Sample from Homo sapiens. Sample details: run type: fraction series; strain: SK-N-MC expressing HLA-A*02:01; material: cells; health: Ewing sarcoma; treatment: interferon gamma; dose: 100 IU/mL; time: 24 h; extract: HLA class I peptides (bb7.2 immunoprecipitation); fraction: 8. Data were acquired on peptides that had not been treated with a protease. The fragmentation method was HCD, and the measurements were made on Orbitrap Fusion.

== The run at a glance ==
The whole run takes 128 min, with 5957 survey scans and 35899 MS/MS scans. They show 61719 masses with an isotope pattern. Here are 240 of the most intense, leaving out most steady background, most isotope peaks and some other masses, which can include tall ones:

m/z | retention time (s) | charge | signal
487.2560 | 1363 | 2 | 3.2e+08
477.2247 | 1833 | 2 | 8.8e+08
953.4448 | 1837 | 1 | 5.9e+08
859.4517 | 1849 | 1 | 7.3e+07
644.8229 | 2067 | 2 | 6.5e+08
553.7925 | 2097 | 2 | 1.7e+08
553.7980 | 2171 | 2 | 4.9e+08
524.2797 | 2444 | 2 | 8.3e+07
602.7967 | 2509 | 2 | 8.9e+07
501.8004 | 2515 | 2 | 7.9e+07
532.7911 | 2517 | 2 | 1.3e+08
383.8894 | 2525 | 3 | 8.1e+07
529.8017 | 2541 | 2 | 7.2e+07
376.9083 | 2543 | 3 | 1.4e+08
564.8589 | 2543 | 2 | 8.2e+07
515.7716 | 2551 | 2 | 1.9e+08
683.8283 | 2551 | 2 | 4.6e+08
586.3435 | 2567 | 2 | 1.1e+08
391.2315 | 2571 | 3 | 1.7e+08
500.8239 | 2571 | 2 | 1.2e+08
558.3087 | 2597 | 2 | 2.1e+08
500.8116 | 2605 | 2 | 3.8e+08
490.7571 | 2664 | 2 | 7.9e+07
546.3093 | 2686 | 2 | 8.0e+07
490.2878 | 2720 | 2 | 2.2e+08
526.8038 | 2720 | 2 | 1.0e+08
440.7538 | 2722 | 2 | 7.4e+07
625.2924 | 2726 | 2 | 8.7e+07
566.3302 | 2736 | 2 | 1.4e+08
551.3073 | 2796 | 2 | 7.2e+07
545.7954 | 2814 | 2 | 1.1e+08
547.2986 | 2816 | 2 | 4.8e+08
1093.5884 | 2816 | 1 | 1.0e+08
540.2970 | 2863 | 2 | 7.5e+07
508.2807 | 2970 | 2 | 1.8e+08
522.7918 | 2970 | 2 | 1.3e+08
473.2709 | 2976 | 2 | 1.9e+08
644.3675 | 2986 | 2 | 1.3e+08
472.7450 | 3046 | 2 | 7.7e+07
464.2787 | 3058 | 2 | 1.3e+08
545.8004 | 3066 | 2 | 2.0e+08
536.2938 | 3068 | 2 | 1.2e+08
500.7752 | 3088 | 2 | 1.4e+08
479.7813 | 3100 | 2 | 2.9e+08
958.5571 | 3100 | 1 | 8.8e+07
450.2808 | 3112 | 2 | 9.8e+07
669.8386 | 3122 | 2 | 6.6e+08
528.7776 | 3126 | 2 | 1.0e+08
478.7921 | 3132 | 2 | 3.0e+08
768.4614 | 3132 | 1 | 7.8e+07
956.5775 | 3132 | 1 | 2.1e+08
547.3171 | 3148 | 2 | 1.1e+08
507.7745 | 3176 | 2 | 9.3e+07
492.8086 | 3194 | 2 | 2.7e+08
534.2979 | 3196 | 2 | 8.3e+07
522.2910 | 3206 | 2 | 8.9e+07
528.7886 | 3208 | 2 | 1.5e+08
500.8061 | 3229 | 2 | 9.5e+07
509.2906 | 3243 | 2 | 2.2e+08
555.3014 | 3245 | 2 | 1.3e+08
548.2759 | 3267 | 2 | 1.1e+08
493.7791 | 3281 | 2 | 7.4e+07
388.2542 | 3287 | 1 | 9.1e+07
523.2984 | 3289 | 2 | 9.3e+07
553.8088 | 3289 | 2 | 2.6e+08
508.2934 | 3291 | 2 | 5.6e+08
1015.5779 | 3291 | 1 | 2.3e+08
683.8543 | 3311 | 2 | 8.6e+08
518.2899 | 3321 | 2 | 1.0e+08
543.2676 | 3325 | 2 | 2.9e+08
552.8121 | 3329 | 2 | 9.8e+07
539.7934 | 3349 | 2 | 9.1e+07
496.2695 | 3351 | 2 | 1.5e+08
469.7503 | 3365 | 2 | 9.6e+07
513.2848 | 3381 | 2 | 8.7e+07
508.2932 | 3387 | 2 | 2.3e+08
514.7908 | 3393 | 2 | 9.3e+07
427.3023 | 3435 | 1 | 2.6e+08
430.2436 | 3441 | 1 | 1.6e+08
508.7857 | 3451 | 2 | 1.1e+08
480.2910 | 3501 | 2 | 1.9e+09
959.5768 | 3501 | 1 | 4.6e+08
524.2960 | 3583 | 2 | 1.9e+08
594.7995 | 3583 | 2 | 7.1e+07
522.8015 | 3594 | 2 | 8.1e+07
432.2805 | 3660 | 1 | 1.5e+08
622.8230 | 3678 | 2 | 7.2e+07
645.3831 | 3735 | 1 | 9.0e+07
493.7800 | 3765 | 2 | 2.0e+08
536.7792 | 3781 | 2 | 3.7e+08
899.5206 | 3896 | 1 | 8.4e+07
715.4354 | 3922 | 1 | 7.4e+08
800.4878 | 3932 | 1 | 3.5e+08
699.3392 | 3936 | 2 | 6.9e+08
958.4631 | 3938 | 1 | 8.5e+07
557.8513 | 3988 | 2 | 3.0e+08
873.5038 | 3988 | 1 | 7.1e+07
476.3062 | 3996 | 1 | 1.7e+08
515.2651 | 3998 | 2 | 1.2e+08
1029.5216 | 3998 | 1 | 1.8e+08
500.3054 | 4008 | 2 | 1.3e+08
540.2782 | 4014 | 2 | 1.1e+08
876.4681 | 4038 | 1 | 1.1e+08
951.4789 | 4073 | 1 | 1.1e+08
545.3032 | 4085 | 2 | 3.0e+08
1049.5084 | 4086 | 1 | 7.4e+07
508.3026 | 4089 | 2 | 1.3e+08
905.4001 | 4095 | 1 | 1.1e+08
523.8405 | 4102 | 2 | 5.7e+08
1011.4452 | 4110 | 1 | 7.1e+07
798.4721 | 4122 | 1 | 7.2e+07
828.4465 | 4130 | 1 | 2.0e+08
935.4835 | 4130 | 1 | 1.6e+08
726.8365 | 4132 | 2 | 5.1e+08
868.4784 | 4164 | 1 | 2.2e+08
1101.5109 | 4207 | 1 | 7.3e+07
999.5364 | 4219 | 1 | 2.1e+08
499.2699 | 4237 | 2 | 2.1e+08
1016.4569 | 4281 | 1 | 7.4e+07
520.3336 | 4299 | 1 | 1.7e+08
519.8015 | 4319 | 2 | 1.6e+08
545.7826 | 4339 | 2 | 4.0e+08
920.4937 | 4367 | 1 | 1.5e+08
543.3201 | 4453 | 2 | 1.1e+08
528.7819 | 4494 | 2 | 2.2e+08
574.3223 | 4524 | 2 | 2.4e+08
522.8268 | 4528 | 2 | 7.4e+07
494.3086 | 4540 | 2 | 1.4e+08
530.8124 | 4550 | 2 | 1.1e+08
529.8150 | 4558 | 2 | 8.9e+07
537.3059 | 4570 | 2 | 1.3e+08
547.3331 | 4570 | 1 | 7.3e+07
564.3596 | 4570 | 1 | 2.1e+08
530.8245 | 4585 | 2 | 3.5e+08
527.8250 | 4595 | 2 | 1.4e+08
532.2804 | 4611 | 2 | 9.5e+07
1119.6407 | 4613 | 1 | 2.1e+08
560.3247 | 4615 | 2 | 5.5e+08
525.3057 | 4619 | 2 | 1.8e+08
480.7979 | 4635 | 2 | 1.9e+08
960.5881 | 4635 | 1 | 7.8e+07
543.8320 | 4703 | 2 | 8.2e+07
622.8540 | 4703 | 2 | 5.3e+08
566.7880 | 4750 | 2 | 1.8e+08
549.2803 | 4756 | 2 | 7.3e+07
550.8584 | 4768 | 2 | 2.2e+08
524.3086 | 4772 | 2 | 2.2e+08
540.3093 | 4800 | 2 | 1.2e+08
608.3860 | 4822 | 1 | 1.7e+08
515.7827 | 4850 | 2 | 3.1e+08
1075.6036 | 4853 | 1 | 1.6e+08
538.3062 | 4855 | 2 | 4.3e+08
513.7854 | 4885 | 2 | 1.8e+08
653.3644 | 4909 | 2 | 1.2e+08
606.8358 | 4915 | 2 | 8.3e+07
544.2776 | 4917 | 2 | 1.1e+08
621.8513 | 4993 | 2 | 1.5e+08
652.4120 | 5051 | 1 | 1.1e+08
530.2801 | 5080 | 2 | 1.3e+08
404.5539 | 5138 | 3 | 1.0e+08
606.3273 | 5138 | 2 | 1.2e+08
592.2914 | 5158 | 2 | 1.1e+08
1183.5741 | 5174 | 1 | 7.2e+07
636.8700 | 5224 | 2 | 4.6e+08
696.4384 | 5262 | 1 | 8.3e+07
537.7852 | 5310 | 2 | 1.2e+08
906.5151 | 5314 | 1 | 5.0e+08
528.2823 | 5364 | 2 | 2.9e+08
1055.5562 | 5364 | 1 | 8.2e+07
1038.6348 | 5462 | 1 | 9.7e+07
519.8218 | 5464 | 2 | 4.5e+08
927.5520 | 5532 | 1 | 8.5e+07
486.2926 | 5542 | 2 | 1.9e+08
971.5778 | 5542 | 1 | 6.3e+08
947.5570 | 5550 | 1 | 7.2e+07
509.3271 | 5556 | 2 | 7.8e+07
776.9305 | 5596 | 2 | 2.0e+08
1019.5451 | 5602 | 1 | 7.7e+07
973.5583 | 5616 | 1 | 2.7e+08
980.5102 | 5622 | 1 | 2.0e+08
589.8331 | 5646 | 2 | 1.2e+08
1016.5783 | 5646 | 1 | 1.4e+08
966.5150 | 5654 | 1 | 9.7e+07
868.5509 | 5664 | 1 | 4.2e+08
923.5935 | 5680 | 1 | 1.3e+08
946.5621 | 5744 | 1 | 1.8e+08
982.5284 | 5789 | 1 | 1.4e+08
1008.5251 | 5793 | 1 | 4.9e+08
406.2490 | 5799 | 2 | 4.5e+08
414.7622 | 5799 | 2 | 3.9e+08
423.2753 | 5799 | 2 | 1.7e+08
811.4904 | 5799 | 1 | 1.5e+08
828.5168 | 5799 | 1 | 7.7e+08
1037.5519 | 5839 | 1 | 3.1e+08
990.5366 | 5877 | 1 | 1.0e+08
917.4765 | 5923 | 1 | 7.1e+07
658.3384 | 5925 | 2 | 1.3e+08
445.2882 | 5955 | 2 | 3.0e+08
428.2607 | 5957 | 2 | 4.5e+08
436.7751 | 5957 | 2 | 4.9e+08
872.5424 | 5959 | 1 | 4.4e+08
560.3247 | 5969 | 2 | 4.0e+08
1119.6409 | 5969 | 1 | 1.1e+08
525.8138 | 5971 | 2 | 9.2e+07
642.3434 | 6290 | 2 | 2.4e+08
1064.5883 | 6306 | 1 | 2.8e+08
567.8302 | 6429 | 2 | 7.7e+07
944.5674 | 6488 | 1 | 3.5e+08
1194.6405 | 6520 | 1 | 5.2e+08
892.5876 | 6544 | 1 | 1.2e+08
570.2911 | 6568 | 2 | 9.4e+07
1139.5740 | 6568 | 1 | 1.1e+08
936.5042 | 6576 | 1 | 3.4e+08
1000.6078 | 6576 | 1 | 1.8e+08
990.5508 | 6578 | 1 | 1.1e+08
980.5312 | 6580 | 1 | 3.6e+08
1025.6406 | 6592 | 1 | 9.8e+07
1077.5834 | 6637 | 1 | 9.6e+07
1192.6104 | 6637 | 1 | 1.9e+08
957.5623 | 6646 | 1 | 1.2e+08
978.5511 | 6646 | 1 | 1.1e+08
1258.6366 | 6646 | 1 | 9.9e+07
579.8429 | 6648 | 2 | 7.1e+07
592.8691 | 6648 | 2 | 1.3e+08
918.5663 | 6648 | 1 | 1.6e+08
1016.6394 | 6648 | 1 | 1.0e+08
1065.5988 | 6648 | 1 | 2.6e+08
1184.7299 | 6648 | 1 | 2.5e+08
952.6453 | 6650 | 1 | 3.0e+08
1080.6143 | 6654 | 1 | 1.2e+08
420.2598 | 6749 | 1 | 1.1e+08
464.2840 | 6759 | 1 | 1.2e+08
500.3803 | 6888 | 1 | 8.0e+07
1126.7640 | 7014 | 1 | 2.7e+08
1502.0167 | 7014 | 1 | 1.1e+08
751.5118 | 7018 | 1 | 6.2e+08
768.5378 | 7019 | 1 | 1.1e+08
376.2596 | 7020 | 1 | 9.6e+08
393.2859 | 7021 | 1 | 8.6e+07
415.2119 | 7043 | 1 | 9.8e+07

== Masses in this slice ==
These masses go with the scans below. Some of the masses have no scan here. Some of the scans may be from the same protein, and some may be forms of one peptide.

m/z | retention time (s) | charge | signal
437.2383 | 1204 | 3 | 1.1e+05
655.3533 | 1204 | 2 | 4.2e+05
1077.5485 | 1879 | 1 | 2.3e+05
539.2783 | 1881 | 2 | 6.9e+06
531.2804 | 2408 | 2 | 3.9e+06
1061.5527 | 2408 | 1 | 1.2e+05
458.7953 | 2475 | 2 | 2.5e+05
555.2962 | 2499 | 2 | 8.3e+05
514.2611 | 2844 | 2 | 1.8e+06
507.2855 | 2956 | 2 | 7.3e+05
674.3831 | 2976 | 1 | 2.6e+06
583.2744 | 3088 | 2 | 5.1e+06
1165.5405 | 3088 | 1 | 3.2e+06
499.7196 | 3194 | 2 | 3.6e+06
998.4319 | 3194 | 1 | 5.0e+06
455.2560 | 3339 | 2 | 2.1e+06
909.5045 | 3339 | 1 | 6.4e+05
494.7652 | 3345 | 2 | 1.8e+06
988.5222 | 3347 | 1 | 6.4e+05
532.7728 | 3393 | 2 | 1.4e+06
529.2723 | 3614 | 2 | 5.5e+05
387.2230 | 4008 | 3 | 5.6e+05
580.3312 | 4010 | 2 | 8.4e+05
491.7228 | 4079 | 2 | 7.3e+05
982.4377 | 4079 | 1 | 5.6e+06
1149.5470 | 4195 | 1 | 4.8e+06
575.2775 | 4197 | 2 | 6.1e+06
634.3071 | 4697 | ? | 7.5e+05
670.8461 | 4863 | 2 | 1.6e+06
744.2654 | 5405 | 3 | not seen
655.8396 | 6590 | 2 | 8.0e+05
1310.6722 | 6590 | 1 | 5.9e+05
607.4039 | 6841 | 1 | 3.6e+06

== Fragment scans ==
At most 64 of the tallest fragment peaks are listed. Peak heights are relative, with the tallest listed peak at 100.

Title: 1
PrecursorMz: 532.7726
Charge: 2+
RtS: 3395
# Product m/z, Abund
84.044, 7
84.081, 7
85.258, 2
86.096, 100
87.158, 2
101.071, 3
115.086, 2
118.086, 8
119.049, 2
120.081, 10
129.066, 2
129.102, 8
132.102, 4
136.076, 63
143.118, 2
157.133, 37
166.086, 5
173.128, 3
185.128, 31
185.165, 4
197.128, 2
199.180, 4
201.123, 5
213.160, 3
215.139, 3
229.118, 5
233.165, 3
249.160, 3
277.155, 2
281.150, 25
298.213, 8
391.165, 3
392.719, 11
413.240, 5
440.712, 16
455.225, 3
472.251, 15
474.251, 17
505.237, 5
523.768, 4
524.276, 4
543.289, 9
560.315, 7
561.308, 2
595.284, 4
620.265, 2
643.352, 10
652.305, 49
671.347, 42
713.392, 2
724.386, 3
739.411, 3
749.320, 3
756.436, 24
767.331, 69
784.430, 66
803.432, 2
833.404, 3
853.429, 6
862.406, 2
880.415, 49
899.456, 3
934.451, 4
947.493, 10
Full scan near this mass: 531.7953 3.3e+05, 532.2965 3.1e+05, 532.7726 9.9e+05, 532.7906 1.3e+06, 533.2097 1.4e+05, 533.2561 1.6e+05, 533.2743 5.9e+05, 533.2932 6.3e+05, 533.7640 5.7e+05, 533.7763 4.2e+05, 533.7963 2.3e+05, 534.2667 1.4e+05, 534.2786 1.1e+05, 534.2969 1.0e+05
What each peak is: 84.04 imm E-H2O | 86.10 imm L/I | 120.08 imm F | 157.13 a2 | 166.09 y1 | 185.13 b2 | 201.12 int ID-CO | 229.12 int ID | 298.21 b3 | 413.24 b4 | 440.71 y8++ | 523.77 precursor-H2O++ | 595.28 y5 | 652.31 y6 | 713.39 b7 | 749.32 y7-H2O | 767.33 y7 | 862.41 y8-H2O | 880.42 y8 | 899.46 b9
Sequence: ALIDGSREGF
Confidence in the match: secure
Other contenders: nothing close
From: E3 ubiquitin-protein ligase CBL-B (CBLB, Q13191)
Apparently also in the isolation window: RLSDAQIYV, 2+, precursor 532.79. Ions: 118.09 y1 | 281.15 y2 | 472.25 b4 | 543.29 b5 | 671.35 b6 | 784.43 b7 | 947.49 b8

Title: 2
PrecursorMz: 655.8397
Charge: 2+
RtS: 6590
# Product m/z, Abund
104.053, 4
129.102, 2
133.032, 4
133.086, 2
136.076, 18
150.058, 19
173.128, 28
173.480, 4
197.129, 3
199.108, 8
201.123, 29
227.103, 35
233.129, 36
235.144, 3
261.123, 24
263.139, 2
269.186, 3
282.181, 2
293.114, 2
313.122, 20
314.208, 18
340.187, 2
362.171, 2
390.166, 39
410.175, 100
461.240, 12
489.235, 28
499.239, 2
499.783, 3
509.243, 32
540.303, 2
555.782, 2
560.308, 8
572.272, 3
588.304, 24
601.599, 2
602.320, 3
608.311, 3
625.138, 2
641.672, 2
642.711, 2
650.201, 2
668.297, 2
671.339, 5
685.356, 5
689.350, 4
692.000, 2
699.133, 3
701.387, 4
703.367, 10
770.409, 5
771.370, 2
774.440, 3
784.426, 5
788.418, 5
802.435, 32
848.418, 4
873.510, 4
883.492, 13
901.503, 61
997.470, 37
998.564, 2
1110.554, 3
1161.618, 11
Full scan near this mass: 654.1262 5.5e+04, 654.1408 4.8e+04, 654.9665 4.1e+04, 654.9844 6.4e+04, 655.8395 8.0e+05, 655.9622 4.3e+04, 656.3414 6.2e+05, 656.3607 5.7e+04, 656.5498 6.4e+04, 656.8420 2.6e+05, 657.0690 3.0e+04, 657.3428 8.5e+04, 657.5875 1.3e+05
What each peak is: 104.05 imm M | 136.08 imm Y | 150.06 y1 | 173.13 a2 | 197.13 int VP | 199.11 int PE-CO | 201.12 b2 | 227.10 int PE | 233.13 int PY-CO | 235.14 int YV-CO | 261.12 int PY | 263.14 int YV | 293.11 int EY | 313.12 y2 | 314.21 b3 | 340.19 int LPE | 390.17 int PEY | 410.18 y3 | 489.24 int PEYV | 509.24 y4 | 540.30 b5 | 588.30 int PEYVV | 608.31 y5 | 685.36 b6-H2O | 703.37 b6 | 771.37 y6 | 774.44 a7 | 784.43 b7-H2O | 802.44 b7 | 873.51 a8 | 883.49 b8-H2O | 901.50 b8 | 997.47 y8 | 998.56 b9 | 1110.55 y9 | 1161.62 b10
Sequence: SLLPEYVVPYM
Confidence in the match: secure
Other contenders: nothing close
From: Sister chromatid cohesion protein PDS5 homolog A (PDS5A, Q29RF7)

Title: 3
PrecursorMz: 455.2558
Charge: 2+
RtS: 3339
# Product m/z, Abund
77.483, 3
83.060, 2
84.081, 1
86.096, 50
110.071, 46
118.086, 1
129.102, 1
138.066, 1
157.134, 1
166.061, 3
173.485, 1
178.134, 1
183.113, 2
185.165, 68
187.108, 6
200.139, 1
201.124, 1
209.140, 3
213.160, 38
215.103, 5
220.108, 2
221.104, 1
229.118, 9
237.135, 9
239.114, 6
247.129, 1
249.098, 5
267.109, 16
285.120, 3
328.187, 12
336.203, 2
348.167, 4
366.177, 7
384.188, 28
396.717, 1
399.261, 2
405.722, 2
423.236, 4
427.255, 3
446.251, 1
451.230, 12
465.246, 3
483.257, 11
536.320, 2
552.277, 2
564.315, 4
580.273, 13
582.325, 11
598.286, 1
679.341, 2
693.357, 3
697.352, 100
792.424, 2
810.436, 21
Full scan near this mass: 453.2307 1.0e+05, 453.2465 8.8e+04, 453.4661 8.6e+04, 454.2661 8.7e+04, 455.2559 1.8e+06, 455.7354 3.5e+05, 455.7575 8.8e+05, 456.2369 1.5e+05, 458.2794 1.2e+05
What each peak is: 86.10 imm L/I | 110.07 imm H | 118.09 y1 | 185.17 a2 | 187.11 int DV-CO | 209.14 int VH-CO | 213.16 b2 | 215.10 int DV | 229.12 y2-H2O | 237.14 int VH | 239.11 int HE-CO | 247.13 y2 | 249.10 int HE-H2O | 267.11 int HE | 328.19 b3 | 336.20 int VVH | 366.18 y3-H2O | 384.19 y3 | 396.72 b7++ | 399.26 a4 | 405.72 y7++ | 427.26 b4 | 446.25 precursor-H2O++ | 451.23 int DVVH | 465.25 y4-H2O | 483.26 y4 | 564.32 y5-H2O | 582.33 y5 | 679.34 y6-H2O | 697.35 y6 | 792.42 b7 | 810.44 y7
Sequence: VLDVVHEV
Confidence in the match: secure
Other contenders: nothing close
From: Kalirin (KALRN, O60229)

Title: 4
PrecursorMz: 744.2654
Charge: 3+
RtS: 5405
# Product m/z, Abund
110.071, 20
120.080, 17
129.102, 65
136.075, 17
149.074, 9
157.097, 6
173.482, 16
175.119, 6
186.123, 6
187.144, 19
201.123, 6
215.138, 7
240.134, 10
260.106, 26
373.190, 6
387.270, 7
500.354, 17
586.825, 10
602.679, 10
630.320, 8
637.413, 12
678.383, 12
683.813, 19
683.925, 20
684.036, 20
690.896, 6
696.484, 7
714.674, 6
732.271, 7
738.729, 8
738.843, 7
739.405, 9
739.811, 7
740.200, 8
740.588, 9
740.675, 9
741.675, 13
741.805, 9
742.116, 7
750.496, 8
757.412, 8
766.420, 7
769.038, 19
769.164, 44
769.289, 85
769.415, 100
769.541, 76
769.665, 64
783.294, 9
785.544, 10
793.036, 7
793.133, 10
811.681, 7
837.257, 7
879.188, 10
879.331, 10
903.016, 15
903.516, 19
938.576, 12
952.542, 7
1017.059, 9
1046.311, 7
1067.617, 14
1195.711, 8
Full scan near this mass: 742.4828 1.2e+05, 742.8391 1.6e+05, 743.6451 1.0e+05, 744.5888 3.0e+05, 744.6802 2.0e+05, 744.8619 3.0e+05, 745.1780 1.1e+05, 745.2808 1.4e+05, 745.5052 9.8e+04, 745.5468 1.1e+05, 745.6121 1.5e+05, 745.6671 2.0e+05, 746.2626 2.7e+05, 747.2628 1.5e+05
What each peak is: -
Sequence: unassigned

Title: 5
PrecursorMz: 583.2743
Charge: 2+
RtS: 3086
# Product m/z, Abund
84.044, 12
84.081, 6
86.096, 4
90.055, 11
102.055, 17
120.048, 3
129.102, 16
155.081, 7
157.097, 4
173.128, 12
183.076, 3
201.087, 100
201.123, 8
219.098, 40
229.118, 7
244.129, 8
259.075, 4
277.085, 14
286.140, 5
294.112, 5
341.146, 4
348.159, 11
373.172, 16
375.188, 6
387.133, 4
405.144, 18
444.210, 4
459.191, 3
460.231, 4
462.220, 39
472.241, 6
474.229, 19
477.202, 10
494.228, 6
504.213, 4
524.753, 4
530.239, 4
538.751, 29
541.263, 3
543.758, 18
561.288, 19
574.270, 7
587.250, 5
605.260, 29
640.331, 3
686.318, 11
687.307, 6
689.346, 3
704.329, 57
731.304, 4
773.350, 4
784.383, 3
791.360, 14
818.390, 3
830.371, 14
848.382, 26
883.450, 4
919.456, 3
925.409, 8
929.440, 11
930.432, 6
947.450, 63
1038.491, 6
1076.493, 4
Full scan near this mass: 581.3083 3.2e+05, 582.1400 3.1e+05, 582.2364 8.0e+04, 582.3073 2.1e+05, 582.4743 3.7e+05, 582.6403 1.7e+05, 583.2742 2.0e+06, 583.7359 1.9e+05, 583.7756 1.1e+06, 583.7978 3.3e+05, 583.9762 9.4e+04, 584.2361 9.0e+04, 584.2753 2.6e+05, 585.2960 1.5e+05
What each peak is: 84.04 imm E-H2O | 86.10 imm L/I | 90.06 y1 | 102.06 imm E | 129.10 int GV-CO | 157.10 int GV | 173.13 a2 | 201.09 y2-H2O | 201.12 b2 | 219.10 y2 | 229.12 int VE | 244.13 int VSG | 259.08 int M(ox)E-H2O | 277.09 int M(ox)E | 286.14 int GVE | 348.16 b3 | 373.17 int SGVE | 375.19 y4 | 387.13 int M(ox)EQ-H2O | 405.14 int M(ox)EQ | 444.21 y5-H2O | 459.19 b4-H2O | 462.22 y5 | 477.20 b4 | 504.21 int M(ox)EQV | 541.26 b5-CH4SO | 561.29 y6 | 574.27 precursor-H2O++ | 587.25 b5-H2O | 605.26 b5 | 640.33 b6-CH4SO | 686.32 b6-H2O | 687.31 b6-NH3 | 689.35 y7 | 704.33 b6 | 773.35 b7-H2O | 784.38 b8-CH4SO | 791.36 b7 | 818.39 y8 | 830.37 b8-H2O | 848.38 b8 | 883.45 b9-CH4SO | 919.46 a9 | 929.44 b9-H2O | 930.43 b9-NH3 | 947.45 b9 | 1076.49 b10
Sequence: SLM(ox)EQVSGVEA
Confidence in the match: secure
Other contenders: nothing close
From: Insulin receptor substrate 2 (IRS2, Q9Y4H2)

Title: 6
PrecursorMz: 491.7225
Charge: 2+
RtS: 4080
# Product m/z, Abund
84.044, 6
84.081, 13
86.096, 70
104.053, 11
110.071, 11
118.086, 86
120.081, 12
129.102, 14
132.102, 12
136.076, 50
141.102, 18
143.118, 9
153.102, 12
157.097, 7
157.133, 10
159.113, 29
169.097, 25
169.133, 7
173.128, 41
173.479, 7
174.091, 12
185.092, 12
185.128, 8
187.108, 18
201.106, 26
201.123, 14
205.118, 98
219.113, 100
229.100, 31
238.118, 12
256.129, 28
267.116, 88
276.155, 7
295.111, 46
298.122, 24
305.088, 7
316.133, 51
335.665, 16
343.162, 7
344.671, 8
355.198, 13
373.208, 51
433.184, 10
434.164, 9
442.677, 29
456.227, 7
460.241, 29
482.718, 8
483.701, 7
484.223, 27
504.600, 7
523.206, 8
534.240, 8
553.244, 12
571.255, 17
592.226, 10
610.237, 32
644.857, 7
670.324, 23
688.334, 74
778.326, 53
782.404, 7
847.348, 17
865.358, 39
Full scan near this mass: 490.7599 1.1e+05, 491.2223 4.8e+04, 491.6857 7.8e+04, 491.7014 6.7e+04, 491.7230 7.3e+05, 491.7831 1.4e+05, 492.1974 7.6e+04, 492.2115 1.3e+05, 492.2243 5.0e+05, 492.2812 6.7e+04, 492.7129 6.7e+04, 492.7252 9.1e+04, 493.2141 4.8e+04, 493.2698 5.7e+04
What each peak is: 104.05 imm M | 118.09 y1 | 136.08 imm Y | 141.10 int PA-CO | 157.10 int SP-CO | 169.10 int PA | 185.09 int SP | 187.11 y2-H2O | 201.11 int MP-CO | 205.12 y2 | 229.10 int MP | 238.12 int SPA-H2O | 256.13 int SPA | 267.12 a2 | 276.16 y3 | 295.11 b2 | 298.12 int PMS-H2O | 316.13 int PMS | 343.16 int SPAS | 355.20 y4-H2O | 373.21 y4 | 460.24 y5 | 482.72 precursor-H2O++ | 484.22 int PMSPA | 523.21 b4 | 571.26 int PMSPAS | 592.23 b5-H2O | 610.24 b5 | 670.32 y7-H2O | 688.33 y7 | 778.33 b7 | 847.35 b8-H2O | 865.36 b8
Sequence: YMPMSPASV
Confidence in the match: secure
Other contenders: nothing close
From: Insulin receptor substrate 2 (IRS2, Q9Y4H2)

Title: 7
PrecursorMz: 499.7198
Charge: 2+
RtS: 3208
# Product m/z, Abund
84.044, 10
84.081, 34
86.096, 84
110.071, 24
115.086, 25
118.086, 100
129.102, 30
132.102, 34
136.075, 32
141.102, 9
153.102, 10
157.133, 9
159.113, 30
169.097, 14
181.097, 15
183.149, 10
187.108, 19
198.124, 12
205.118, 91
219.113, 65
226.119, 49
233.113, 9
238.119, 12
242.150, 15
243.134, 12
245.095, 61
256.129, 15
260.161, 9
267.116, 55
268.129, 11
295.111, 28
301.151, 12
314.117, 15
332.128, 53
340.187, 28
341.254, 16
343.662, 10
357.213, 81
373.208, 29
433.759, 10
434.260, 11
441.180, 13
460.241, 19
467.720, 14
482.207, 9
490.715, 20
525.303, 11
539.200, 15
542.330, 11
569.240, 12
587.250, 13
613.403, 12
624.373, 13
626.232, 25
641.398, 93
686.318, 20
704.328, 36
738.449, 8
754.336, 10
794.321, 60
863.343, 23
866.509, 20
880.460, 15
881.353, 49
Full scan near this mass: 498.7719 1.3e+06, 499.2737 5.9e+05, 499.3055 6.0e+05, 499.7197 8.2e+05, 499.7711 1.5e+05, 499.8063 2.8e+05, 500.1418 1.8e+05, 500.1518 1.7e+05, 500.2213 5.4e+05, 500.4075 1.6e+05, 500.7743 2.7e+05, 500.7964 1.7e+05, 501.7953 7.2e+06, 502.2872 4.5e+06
Against scan 6, the neutral mass is about 15.99 Da heavier. Recurring here: that scan's b2, y1, y2, y4 and y5. Moved by the same mass: that scan's b4 to 539.20, b5 to 626.23, b7 to 794.32, b8 to 881.35, y7 to 704.33.
What each peak is: 118.09 y1 | 136.08 imm Y | 187.11 y2-H2O | 205.12 y2 | 238.12 int SPA-H2O | 256.13 int SPA | 267.12 a2 | 295.11 b2 | 314.12 int PM(ox)S-H2O | 332.13 int PM(ox)S | 373.21 y4 | 460.24 y5 | 467.72 precursor-CH4SO++ | 490.72 precursor-H2O++ | 539.20 b4 | 587.25 int PM(ox)SPAS | 626.23 b5 | 686.32 y7-H2O | 704.33 y7 | 794.32 b7 | 863.34 b8-H2O | 881.35 b8
Sequence: YMPM(ox)SPASV
Confidence in the match: secure
Other contenders: nothing close
From: Insulin receptor substrate 2 (IRS2, Q9Y4H2)

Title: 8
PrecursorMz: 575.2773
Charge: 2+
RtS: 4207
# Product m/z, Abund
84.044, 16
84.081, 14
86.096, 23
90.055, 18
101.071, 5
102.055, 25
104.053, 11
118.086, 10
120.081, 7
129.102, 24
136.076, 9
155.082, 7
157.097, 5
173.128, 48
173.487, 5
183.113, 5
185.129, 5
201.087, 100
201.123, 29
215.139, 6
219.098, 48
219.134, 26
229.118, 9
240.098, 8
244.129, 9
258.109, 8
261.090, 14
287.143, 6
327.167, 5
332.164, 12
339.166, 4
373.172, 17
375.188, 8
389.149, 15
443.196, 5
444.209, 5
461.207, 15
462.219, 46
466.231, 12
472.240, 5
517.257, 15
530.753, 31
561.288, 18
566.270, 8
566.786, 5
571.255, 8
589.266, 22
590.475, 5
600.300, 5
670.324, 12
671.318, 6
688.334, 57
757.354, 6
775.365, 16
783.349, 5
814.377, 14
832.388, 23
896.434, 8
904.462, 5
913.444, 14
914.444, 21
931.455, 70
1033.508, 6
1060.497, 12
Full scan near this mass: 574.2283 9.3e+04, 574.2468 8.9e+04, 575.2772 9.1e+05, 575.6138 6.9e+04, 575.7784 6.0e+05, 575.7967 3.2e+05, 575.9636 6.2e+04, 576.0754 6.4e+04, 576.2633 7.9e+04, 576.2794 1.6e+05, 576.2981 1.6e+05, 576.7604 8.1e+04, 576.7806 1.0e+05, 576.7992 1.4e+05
Against scan 5, the neutral mass is about 15.99 Da lighter. The peaks in common include scan 5's b2, y1, y2, y4, y5 and y6. Shifted by that mass: scan 5's b3 to 332.16, b4 to 461.21, b5 to 589.27, b6 to 688.33, b7 to 775.37.
What each peak is: 84.04 imm E-H2O | 86.10 imm L/I | 90.06 y1 | 101.07 imm Q | 102.06 imm E | 104.05 imm M | 129.10 int GV-CO | 157.10 int GV | 173.13 a2 | 183.11 b2-H2O | 201.09 y2-H2O | 201.12 b2 | 219.10 y2 | 229.12 int VE | 240.10 int EQ-H2O | 244.13 int VSG | 258.11 int EQ | 261.09 int ME | 332.16 b3 | 373.17 int SGVE | 375.19 y4 | 389.15 int MEQ | 443.20 b4-H2O | 444.21 y5-H2O | 461.21 b4 | 462.22 y5 | 561.29 y6 | 566.27 precursor-H2O++ | 571.26 b5-H2O | 589.27 b5 | 670.32 b6-H2O | 688.33 b6 | 757.35 b7-H2O | 775.37 b7 | 814.38 b8-H2O | 832.39 b8 | 913.44 b9-H2O | 931.46 b9 | 1060.50 b10
Sequence: SLMEQVSGVEA
Confidence in the match: secure
Other contenders: nothing close
From: Insulin receptor substrate 2 (IRS2, Q9Y4H2)

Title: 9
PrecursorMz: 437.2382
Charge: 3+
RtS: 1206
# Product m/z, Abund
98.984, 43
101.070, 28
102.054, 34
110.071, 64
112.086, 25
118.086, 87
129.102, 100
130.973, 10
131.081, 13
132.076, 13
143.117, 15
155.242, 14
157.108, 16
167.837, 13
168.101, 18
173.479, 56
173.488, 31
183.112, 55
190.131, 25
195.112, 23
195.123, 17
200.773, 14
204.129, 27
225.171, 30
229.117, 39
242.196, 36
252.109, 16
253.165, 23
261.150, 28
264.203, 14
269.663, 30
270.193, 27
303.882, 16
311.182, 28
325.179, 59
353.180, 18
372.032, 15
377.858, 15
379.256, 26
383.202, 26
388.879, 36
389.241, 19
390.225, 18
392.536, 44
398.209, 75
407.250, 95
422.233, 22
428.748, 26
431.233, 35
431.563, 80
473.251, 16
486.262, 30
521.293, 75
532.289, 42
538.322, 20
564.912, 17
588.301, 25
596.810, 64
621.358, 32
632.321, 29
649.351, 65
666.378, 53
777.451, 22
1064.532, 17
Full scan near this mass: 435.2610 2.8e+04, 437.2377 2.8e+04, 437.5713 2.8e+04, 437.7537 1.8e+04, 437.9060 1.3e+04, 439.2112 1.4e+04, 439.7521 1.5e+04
What each peak is: 101.07 imm Q | 102.05 imm E | 110.07 imm H | 112.09 imm R-NH3 | 118.09 y1 | 195.12 b3-H2O++ | 204.13 b3++ | 229.12 y2-H2O | 242.20 a2 | 252.11 int HN | 253.17 b2-NH3 | 261.15 b4++ | 270.19 b2 | 325.18 b5++ | 379.26 a3 | 389.24 b3-H2O | 390.23 b3-NH3 | 407.25 b3 | 431.23 precursor-H2O+++ | 431.56 precursor-NH3+++ | 521.29 b4 | 532.29 b9++ | 588.30 b10-NH3++ | 596.81 b10++ | 621.36 a5 | 632.32 b5-NH3 | 649.35 b5 | 777.45 b6
Sequence: RLHNQKTGQEV
Confidence in the match: secure
Other contenders: nothing close
From: Dolichyl-diphosphooligosaccharide--protein glycosyltransferase subunit 2 (RPN2, P04844)

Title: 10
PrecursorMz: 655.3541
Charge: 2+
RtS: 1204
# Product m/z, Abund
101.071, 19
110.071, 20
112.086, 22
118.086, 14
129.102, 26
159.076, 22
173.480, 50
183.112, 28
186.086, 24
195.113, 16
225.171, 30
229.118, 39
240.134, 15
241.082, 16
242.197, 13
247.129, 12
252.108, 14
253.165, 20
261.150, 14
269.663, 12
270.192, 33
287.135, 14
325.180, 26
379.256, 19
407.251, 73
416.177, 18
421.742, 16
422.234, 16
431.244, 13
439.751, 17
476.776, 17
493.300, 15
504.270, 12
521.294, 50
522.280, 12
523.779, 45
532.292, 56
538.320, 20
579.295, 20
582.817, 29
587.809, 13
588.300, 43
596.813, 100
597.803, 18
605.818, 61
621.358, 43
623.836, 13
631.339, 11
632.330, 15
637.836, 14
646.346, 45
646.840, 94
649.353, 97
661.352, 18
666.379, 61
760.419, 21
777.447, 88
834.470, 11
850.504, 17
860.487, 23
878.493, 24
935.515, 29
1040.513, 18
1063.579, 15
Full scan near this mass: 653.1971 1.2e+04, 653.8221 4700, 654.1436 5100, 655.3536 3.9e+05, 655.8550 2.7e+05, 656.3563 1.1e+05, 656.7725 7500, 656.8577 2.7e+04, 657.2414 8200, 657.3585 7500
Same neutral mass as scan 9, in a different charge state and at about the same time. The peaks in common include that scan's b3, b4, b5, b5++, b6, b9++, b10++ and y1.
What each peak is: 101.07 imm Q | 110.07 imm H | 112.09 imm R-NH3 | 118.09 y1 | 159.08 int TG | 186.09 int GQ | 229.12 y2-H2O | 242.20 a2 | 247.13 y2 | 252.11 int HN | 253.17 b2-NH3 | 270.19 b2 | 287.14 int TGQ | 325.18 b5++ | 379.26 a3 | 407.25 b3 | 416.18 int TGQE | 439.75 b7++ | 493.30 a4 | 504.27 b4-NH3 | 521.29 b4 | 523.78 b9-NH3++ | 532.29 b9++ | 587.81 b10-H2O++ | 588.30 b10-NH3++ | 596.81 b10++ | 621.36 a5 | 631.34 b5-H2O | 632.33 b5-NH3 | 646.35 precursor-H2O++ | 646.84 precursor-NH3++ | 649.35 b5 | 661.35 y6 | 760.42 b6-NH3 | 777.45 b6 | 850.50 a7 | 860.49 b7-H2O | 878.49 b7 | 935.52 b8 | 1040.51 y9 | 1063.58 b9
Sequence: RLHNQKTGQEV
Confidence in the match: secure
Other contenders: nothing close
From: Dolichyl-diphosphooligosaccharide--protein glycosyltransferase subunit 2 (RPN2, P04844)

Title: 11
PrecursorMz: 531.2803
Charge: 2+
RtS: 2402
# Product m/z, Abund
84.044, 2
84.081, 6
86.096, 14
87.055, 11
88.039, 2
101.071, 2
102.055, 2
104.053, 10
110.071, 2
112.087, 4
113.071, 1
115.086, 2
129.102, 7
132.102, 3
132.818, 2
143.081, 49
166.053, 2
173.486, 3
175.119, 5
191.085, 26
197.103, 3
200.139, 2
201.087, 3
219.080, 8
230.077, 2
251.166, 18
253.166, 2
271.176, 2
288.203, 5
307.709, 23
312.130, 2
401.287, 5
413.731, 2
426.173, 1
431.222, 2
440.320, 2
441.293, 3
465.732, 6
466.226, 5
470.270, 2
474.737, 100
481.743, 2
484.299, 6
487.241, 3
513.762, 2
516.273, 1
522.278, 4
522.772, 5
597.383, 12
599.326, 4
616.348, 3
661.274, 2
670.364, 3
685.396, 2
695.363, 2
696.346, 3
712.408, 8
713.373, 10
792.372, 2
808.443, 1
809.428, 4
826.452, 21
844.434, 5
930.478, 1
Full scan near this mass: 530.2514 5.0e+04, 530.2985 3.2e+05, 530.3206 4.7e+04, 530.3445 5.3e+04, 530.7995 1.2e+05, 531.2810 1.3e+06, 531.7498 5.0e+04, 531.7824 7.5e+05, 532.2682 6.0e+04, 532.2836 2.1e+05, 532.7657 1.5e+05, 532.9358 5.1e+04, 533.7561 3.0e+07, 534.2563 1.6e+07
What each peak is: 86.10 imm L/I | 87.06 imm N | 88.04 imm D | 104.05 imm M | 112.09 imm R-NH3 | 132.10 y1 | 191.09 a2 | 219.08 b2 | 271.18 y2-NH3 | 288.20 y2 | 307.71 y5++ | 401.29 y3 | 413.73 y7-NH3++ | 465.73 b8++ | 522.28 precursor-H2O++ | 522.77 precursor-NH3++ | 597.38 y5-NH3 | 661.27 b6 | 712.41 y6-NH3 | 826.45 y7-NH3
Sequence: SMNDGRLRL
Confidence in the match: secure
Other contenders: nothing close
From: FACT complex subunit SSRP1 (SSRP1, Q08945)

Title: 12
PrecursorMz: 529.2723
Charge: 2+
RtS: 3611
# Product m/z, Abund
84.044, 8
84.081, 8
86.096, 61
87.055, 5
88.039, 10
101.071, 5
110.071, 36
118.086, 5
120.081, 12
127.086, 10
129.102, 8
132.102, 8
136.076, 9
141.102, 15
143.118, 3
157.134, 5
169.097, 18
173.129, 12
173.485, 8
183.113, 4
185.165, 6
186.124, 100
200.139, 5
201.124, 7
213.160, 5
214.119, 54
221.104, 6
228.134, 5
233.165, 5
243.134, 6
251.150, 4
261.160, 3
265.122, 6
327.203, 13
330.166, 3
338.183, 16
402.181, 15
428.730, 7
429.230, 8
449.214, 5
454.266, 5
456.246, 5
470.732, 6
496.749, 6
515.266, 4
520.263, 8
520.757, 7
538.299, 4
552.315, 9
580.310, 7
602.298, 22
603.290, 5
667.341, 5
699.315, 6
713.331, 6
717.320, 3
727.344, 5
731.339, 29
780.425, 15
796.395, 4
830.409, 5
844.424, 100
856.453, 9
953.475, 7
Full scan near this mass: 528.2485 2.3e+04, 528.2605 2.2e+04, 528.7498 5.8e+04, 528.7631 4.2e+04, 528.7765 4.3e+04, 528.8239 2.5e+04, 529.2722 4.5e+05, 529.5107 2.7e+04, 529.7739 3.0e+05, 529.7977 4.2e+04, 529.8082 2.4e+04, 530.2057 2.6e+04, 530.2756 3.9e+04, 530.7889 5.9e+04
What each peak is: 84.04 imm E-H2O | 86.10 imm L/I | 87.06 a1 | 110.07 imm H | 118.09 y1 | 185.17 int VL-CO | 186.12 a2 | 201.12 y2-CH4SO | 213.16 int VL | 214.12 b2 | 243.13 int LE | 251.15 int LH | 265.12 y2 | 327.20 b3 | 330.17 int LES | 338.18 y3-CH4SO | 402.18 y3 | 456.25 b4 | 470.73 b8++ | 515.27 y4 | 520.26 precursor-H2O++ | 520.76 precursor-NH3++ | 538.30 y5-CH4SO | 602.30 y5 | 667.34 y6-CH4SO | 713.33 y6-H2O | 731.34 y6 | 780.43 y7-CH4SO | 844.42 y7
Sequence: NVLESLHM(ox)V
Confidence in the match: secure
Other contenders: nothing close
From: Transcription factor E2F8 (E2F8, A0AVK6)

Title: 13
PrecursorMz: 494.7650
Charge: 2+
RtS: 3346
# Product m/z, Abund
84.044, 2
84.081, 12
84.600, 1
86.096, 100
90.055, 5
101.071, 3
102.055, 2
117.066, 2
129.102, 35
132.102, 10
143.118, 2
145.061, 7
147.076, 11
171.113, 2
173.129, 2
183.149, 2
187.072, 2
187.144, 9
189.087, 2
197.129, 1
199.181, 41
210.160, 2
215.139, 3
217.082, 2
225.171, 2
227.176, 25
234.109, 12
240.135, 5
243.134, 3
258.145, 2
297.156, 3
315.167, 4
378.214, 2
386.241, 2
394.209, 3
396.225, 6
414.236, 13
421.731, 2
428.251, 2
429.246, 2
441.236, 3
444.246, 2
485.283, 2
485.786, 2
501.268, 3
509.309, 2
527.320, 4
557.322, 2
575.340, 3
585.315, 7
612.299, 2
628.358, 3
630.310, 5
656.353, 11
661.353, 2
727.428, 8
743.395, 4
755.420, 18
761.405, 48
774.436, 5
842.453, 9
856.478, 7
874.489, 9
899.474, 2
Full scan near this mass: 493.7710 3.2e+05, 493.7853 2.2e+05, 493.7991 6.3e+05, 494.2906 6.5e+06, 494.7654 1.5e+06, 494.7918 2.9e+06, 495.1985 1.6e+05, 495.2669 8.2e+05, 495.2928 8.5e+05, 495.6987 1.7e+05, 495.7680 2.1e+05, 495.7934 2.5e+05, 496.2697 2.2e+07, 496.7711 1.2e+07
What each peak is: 84.04 imm E-H2O | 86.10 imm L/I | 90.06 y1 | 102.06 imm E | 147.08 y2 | 234.11 y3 | 240.14 int AVS-H2O | 258.15 int AVS | 315.17 y4-H2O | 378.21 b6++ | 421.73 b7++ | 441.24 b8-H2O++ | 557.32 a4 | 585.32 b4 | 628.36 a5 | 656.35 b5 | 727.43 a6 | 755.42 b6 | 842.45 b7 | 899.47 b8
Sequence: RLWEAVSGA
Confidence in the match: secure
Other contenders: nothing close
From: Zinc finger protein 346 (ZNF346, Q9UL40)
Apparently also in the isolation window: ILGEKVSEI, 2+, precursor 494.29. Ions: 132.10 y1 | 227.18 b2 | 575.34 y5 | 761.41 y7 | 856.48 b8 | 874.49 y8

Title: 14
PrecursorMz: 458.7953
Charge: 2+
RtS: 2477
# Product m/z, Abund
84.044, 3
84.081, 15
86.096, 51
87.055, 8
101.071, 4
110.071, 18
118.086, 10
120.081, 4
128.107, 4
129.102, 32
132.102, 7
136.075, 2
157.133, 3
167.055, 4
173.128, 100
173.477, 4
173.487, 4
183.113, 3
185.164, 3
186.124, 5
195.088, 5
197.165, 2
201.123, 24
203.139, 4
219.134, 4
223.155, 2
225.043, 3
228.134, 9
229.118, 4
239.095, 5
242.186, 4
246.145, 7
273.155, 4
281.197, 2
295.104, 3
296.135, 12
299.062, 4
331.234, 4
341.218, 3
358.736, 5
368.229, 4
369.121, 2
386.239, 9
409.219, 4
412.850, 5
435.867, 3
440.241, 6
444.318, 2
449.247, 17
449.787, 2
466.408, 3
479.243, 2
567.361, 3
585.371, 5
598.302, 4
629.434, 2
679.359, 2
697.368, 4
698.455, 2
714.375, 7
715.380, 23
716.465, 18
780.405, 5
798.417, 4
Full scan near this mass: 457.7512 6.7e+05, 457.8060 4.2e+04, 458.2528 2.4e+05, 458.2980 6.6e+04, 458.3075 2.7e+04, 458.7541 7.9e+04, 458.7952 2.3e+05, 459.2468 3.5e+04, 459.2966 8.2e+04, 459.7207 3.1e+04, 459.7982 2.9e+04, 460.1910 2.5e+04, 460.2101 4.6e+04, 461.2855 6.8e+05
What each peak is: 84.08 imm K-NH3 | 86.10 imm L/I | 132.10 y1 | 173.13 a2 | 183.11 b2-H2O | 186.12 int GK | 201.12 b2 | 203.14 y2 | 228.13 b5-H2O++ | 242.19 int KL | 273.16 int SGK | 331.23 y3 | 358.74 y7++ | 386.24 int LSGK | 444.32 y4 | 449.79 precursor-H2O++ | 629.43 y6 | 698.46 y7-H2O | 716.47 y7
Sequence: SLSGKLKAL
Confidence in the match: secure
Other contenders: nothing close
From: Protein C10 (C12orf57, Q99622)

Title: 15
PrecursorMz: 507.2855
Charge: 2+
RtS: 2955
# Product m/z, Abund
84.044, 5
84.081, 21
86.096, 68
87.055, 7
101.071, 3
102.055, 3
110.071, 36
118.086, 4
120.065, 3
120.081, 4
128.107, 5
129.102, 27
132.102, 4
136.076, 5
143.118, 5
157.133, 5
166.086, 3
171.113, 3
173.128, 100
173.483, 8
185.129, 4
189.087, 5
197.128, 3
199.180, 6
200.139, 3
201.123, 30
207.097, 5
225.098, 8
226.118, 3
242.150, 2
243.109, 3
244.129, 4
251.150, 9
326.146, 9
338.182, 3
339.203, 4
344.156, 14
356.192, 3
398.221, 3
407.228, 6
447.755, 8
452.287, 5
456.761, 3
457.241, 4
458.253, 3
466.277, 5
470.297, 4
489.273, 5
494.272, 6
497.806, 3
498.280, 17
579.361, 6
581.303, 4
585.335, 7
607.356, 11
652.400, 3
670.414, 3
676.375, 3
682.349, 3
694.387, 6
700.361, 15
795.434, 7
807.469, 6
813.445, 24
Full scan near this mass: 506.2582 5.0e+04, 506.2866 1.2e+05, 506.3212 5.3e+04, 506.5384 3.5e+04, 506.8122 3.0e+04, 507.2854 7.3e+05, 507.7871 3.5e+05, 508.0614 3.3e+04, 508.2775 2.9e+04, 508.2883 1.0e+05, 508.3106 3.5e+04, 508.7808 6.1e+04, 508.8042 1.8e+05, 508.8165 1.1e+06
What each peak is: 84.08 imm K-NH3 | 86.10 imm L/I | 102.06 y1-H2O | 110.07 imm H | 120.07 y1 | 173.13 a2 | 189.09 y2-H2O | 201.12 b2 | 207.10 y2 | 225.10 int HS | 244.13 int DK | 251.15 int LH | 326.15 y3-H2O | 338.18 int LHS | 344.16 y3 | 398.22 y7-H2O++ | 407.23 y7++ | 447.76 b8++ | 457.24 y4 | 466.28 int KLHS | 470.30 int LLDK | 494.27 int DKLH | 498.28 precursor-H2O++ | 585.34 y5 | 652.40 b6-H2O | 670.41 b6 | 682.35 y6-H2O | 700.36 y6 | 795.43 y7-H2O | 807.47 b7 | 813.45 y7
Sequence: SLLDKLHST
Confidence in the match: secure
Other contenders: nothing close
From: Kalirin (KALRN, O60229)

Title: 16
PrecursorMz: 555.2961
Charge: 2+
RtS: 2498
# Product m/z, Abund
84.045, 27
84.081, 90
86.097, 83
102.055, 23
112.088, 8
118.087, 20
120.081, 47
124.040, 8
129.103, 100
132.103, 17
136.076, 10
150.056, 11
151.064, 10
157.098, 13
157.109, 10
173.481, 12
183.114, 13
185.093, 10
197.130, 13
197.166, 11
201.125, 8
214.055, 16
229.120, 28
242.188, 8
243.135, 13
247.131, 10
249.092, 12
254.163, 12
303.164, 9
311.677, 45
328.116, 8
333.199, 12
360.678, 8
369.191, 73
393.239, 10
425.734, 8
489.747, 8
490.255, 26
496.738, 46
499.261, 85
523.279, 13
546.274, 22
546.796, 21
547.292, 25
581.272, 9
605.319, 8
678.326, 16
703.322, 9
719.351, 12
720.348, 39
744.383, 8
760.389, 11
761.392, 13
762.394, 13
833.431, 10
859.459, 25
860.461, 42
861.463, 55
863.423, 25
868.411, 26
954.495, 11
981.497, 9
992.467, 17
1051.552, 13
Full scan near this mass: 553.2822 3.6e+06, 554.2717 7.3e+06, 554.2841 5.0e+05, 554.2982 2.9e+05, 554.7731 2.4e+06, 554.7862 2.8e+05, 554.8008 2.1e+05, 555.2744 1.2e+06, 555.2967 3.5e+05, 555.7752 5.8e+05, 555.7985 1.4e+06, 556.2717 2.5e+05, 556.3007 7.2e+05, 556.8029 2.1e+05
What each peak is: 84.08 imm K-NH3 | 86.10 imm L/I | 120.08 imm F | 132.10 y1 | 229.12 y2-H2O | 242.19 b2 | 247.13 y2 | 489.75 b9++ | 868.41 y8 | 981.50 y9
Sequence: KLFGSKDSDL
Confidence in the match: favoured
Other contenders: nothing close
From: Sister chromatid cohesion protein PDS5 homolog A (PDS5A, Q29RF7), if the peptide is right

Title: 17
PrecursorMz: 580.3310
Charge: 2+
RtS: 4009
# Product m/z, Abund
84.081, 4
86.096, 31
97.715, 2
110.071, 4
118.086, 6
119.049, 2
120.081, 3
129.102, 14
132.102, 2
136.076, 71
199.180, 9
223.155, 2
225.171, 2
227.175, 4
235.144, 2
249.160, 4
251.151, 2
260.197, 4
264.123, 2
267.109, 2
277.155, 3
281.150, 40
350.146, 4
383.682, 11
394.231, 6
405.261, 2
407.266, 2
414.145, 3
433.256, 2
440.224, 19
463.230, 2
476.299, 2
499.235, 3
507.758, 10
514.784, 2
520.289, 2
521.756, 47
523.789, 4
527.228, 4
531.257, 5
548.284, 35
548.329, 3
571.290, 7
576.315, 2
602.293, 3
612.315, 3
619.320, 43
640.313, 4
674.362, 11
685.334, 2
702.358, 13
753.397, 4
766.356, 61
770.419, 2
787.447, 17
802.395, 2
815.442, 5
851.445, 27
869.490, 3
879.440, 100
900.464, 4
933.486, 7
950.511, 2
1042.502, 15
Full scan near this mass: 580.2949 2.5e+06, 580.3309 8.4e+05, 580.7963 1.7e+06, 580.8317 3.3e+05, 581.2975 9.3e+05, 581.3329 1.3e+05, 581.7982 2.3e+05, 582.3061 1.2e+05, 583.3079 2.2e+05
What each peak is: 84.08 imm K-NH3 | 86.10 imm L/I | 110.07 imm H | 120.08 imm F | 132.10 y1 | 199.18 a2 | 227.18 b2 | 260.20 y2 | 407.27 y3 | 514.78 b8++ | 523.79 y8++ | 548.33 precursor-CH4SO++ | 576.32 b5-CH4SO | 612.32 a5 | 640.31 b5 | 753.40 b6 | 869.49 y7-CH4SO | 900.46 b7 | 933.49 y7
Sequence: LLM(ox)EHIFKL
Confidence in the match: probable
Other contenders: nothing close
From: Nuclear receptor subfamily 2 group C member 1 (NR2C1, P13056)
Apparently also in the isolation window: RLYDAM(ox)IYV, 2+, precursor 580.30. Ions: 118.09 y1 | 281.15 y2 | 394.23 y3 | 433.26 b3 | 548.28 b4 | 619.32 b5 | 766.36 b6 | 879.44 b7 | 1042.50 b8

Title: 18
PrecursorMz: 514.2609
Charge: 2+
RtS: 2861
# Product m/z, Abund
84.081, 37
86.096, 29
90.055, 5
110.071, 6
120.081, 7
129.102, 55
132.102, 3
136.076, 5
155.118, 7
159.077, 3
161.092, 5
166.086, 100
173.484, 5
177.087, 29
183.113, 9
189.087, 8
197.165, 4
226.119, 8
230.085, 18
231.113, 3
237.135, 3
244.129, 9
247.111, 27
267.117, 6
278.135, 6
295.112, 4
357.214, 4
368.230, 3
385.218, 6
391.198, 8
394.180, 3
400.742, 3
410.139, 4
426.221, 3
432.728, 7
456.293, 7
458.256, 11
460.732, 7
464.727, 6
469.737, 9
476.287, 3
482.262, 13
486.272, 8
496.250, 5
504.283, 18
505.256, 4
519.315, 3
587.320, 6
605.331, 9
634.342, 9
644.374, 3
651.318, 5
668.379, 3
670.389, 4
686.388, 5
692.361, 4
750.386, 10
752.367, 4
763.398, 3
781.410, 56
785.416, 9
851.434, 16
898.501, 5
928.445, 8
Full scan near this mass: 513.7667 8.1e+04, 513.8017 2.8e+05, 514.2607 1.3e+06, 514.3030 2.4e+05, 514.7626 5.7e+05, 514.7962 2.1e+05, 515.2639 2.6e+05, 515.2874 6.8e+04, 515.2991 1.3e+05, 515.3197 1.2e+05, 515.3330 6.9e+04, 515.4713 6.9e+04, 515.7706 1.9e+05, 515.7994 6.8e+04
What each peak is: 84.08 imm K-NH3 | 86.10 imm L/I | 120.08 imm F | 132.10 y1 | 183.11 b2-CH4SO | 247.11 b2 | 391.20 int FDK | 394.18 b3 | 410.14 int M(ox)FD | 432.73 y8-CH4SO++ | 464.73 y8++ | 482.26 precursor-CH4SO++ | 505.26 precursor-H2O++ | 519.32 y5 | 634.34 y6 | 763.40 y7-H2O | 781.41 y7 | 928.45 y8
Sequence: VM(ox)FDKTGTI
Confidence in the match: probable
Other contenders: nothing close
From: Copper-transporting ATPase 2 (ATP7B, P35670)
Apparently also in the isolation window: KLDVDAPRL, 2+, precursor 513.80. Ions: 357.21 b3 | 456.29 y4 | 670.39 y6 | 785.42 y7 | 898.50 y8

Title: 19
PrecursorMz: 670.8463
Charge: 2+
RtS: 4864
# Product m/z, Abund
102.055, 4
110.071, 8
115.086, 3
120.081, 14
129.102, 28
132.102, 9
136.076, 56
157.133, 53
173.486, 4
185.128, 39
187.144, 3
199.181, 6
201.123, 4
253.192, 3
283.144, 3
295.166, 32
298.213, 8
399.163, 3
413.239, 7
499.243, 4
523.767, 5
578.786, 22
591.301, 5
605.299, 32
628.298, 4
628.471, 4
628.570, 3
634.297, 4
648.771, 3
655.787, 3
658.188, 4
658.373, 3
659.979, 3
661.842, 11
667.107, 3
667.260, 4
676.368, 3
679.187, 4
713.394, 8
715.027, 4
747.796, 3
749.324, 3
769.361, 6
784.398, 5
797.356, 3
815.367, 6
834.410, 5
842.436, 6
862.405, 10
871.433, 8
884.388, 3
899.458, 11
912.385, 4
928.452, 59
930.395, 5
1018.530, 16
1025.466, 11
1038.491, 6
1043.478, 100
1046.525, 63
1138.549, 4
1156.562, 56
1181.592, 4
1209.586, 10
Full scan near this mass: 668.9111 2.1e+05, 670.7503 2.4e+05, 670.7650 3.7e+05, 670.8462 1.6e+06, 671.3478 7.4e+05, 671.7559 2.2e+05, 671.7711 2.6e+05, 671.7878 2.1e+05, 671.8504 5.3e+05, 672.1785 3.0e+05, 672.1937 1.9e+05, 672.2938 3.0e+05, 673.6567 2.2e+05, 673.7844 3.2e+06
Against scan 1, the neutral mass is about 276.15 Da heavier. The peaks in common include that scan's b2, b3, b4, b7 and b9. Moved by the same mass, divided by the ion's charge: scan 1's y5 to 871.43 (y7 here), y6 to 928.45 (y8 here), y7 to 1043.48 (y9 here), y8 to 1156.56 (y10 here), y8++ to 578.79 (y10++ here).
What each peak is: 102.06 imm E | 120.08 imm F | 132.10 y1 | 136.08 imm Y | 157.13 a2 | 185.13 b2 | 295.17 y2 | 298.21 b3 | 413.24 b4 | 523.77 b10++ | 578.79 y10++ | 605.30 b11++ | 628.30 y5 | 661.84 precursor-H2O++ | 713.39 b7 | 784.40 y6 | 842.44 b8 | 871.43 y7 | 899.46 b9 | 928.45 y8 | 1018.53 a10 | 1025.47 y9-H2O | 1043.48 y9 | 1046.53 b10 | 1138.55 y10-H2O | 1156.56 y10 | 1181.59 a11 | 1209.59 b11
Sequence: ALIDGSREGFYL
Confidence in the match: secure
Other contenders: nothing close
From: E3 ubiquitin-protein ligase CBL-B (CBLB, Q13191)

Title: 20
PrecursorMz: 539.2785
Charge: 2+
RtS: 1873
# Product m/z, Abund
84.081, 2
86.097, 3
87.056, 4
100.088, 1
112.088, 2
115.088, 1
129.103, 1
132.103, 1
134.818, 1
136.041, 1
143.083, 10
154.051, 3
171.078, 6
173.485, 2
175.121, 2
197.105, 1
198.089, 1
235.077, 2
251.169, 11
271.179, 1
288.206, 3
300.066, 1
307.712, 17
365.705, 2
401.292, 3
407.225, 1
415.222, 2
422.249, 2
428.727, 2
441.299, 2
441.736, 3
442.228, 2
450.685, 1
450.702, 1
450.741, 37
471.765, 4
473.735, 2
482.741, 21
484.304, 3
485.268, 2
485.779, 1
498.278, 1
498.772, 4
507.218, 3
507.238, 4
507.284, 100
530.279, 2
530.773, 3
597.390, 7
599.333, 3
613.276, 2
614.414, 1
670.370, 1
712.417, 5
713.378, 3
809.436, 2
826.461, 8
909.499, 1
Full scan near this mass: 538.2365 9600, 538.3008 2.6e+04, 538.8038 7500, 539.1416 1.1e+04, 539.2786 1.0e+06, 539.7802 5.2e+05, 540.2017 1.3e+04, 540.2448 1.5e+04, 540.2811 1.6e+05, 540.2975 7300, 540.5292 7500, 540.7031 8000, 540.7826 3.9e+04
Against scan 11, the neutral mass is about 16.00 Da heavier. The peaks in common include that scan's y1, y2, y3 and y5++. Shifted by that mass, divided by the ion's charge: scan 11's b2 to 235.08, b8++ to 473.74.
What each peak is: 86.10 imm L/I | 87.06 imm N | 112.09 imm R-NH3 | 132.10 y1 | 171.08 b2-CH4SO | 235.08 b2 | 271.18 y2-NH3 | 288.21 y2 | 307.71 y5++ | 401.29 y3 | 422.25 y7++ | 473.74 b8++ | 507.28 precursor-CH4SO++ | 530.28 precursor-H2O++ | 530.77 precursor-NH3++ | 597.39 y5-NH3 | 613.28 b6-CH4SO | 614.41 y5 | 712.42 y6-NH3 | 826.46 y7-NH3
Sequence: SM(ox)NDGRLRL
Confidence in the match: secure
Other contenders: nothing close
From: FACT complex subunit SSRP1 (SSRP1, Q08945)

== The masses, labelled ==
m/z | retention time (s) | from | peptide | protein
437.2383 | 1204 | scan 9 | RLHNQKTGQEV | RPN2
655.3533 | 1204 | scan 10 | RLHNQKTGQEV | RPN2
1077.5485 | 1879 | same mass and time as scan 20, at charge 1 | SM(ox)NDGRLRL | SSRP1
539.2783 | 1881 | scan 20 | SM(ox)NDGRLRL | SSRP1
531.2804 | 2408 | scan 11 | SMNDGRLRL | SSRP1
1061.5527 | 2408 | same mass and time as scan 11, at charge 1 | SMNDGRLRL | SSRP1
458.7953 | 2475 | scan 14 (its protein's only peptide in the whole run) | SLSGKLKAL | C12orf57 (rests on one peptide)
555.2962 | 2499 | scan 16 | KLFGSKDSDL (uncertain) | PDS5A, if the peptide is right
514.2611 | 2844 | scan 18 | VM(ox)FDKTGTI | ATP7B
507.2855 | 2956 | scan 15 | SLLDKLHST | KALRN
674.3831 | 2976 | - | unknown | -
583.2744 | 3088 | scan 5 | SLM(ox)EQVSGVEA | IRS2
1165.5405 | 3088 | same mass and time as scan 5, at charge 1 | SLM(ox)EQVSGVEA | IRS2
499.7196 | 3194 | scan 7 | YMPM(ox)SPASV | IRS2
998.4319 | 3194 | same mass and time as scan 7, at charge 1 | YMPM(ox)SPASV | IRS2
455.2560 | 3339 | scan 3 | VLDVVHEV | KALRN
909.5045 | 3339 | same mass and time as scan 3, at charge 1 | VLDVVHEV | KALRN
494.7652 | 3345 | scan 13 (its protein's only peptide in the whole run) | RLWEAVSGA | ZNF346 (rests on one peptide)
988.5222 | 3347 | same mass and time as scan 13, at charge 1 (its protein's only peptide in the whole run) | RLWEAVSGA | ZNF346 (rests on one peptide)
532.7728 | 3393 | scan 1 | ALIDGSREGF | CBLB
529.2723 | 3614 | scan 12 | NVLESLHM(ox)V | E2F8
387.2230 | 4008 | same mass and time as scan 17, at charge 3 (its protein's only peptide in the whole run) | LLM(ox)EHIFKL | NR2C1 (rests on one peptide)
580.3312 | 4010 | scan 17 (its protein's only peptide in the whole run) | LLM(ox)EHIFKL | NR2C1 (rests on one peptide)
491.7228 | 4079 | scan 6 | YMPMSPASV | IRS2
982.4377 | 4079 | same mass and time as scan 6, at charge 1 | YMPMSPASV | IRS2
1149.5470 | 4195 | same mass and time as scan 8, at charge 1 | SLMEQVSGVEA | IRS2
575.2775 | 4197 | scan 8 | SLMEQVSGVEA | IRS2
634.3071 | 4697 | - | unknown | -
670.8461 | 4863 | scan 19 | ALIDGSREGFYL | CBLB
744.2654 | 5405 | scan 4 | unknown | -
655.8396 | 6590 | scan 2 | SLLPEYVVPYM | PDS5A
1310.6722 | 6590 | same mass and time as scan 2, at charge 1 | SLLPEYVVPYM | PDS5A
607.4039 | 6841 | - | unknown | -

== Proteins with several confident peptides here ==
- Scans 1 and 19: 2 peptides of E3 ubiquitin-protein ligase CBL-B (CBLB, Q13191). These scans cover residues 319-330 of its 982 residues.
- Scans 3 and 15: 2 peptides of Kalirin (KALRN, O60229). These scans cover residues 283-291 and 507-514 of its 2986 residues.
- Scans 5, 6, 7 and 8: 2 peptides of Insulin receptor substrate 2 (IRS2, Q9Y4H2). These scans cover residues 675-683 and 1109-1119 of its 1338 residues.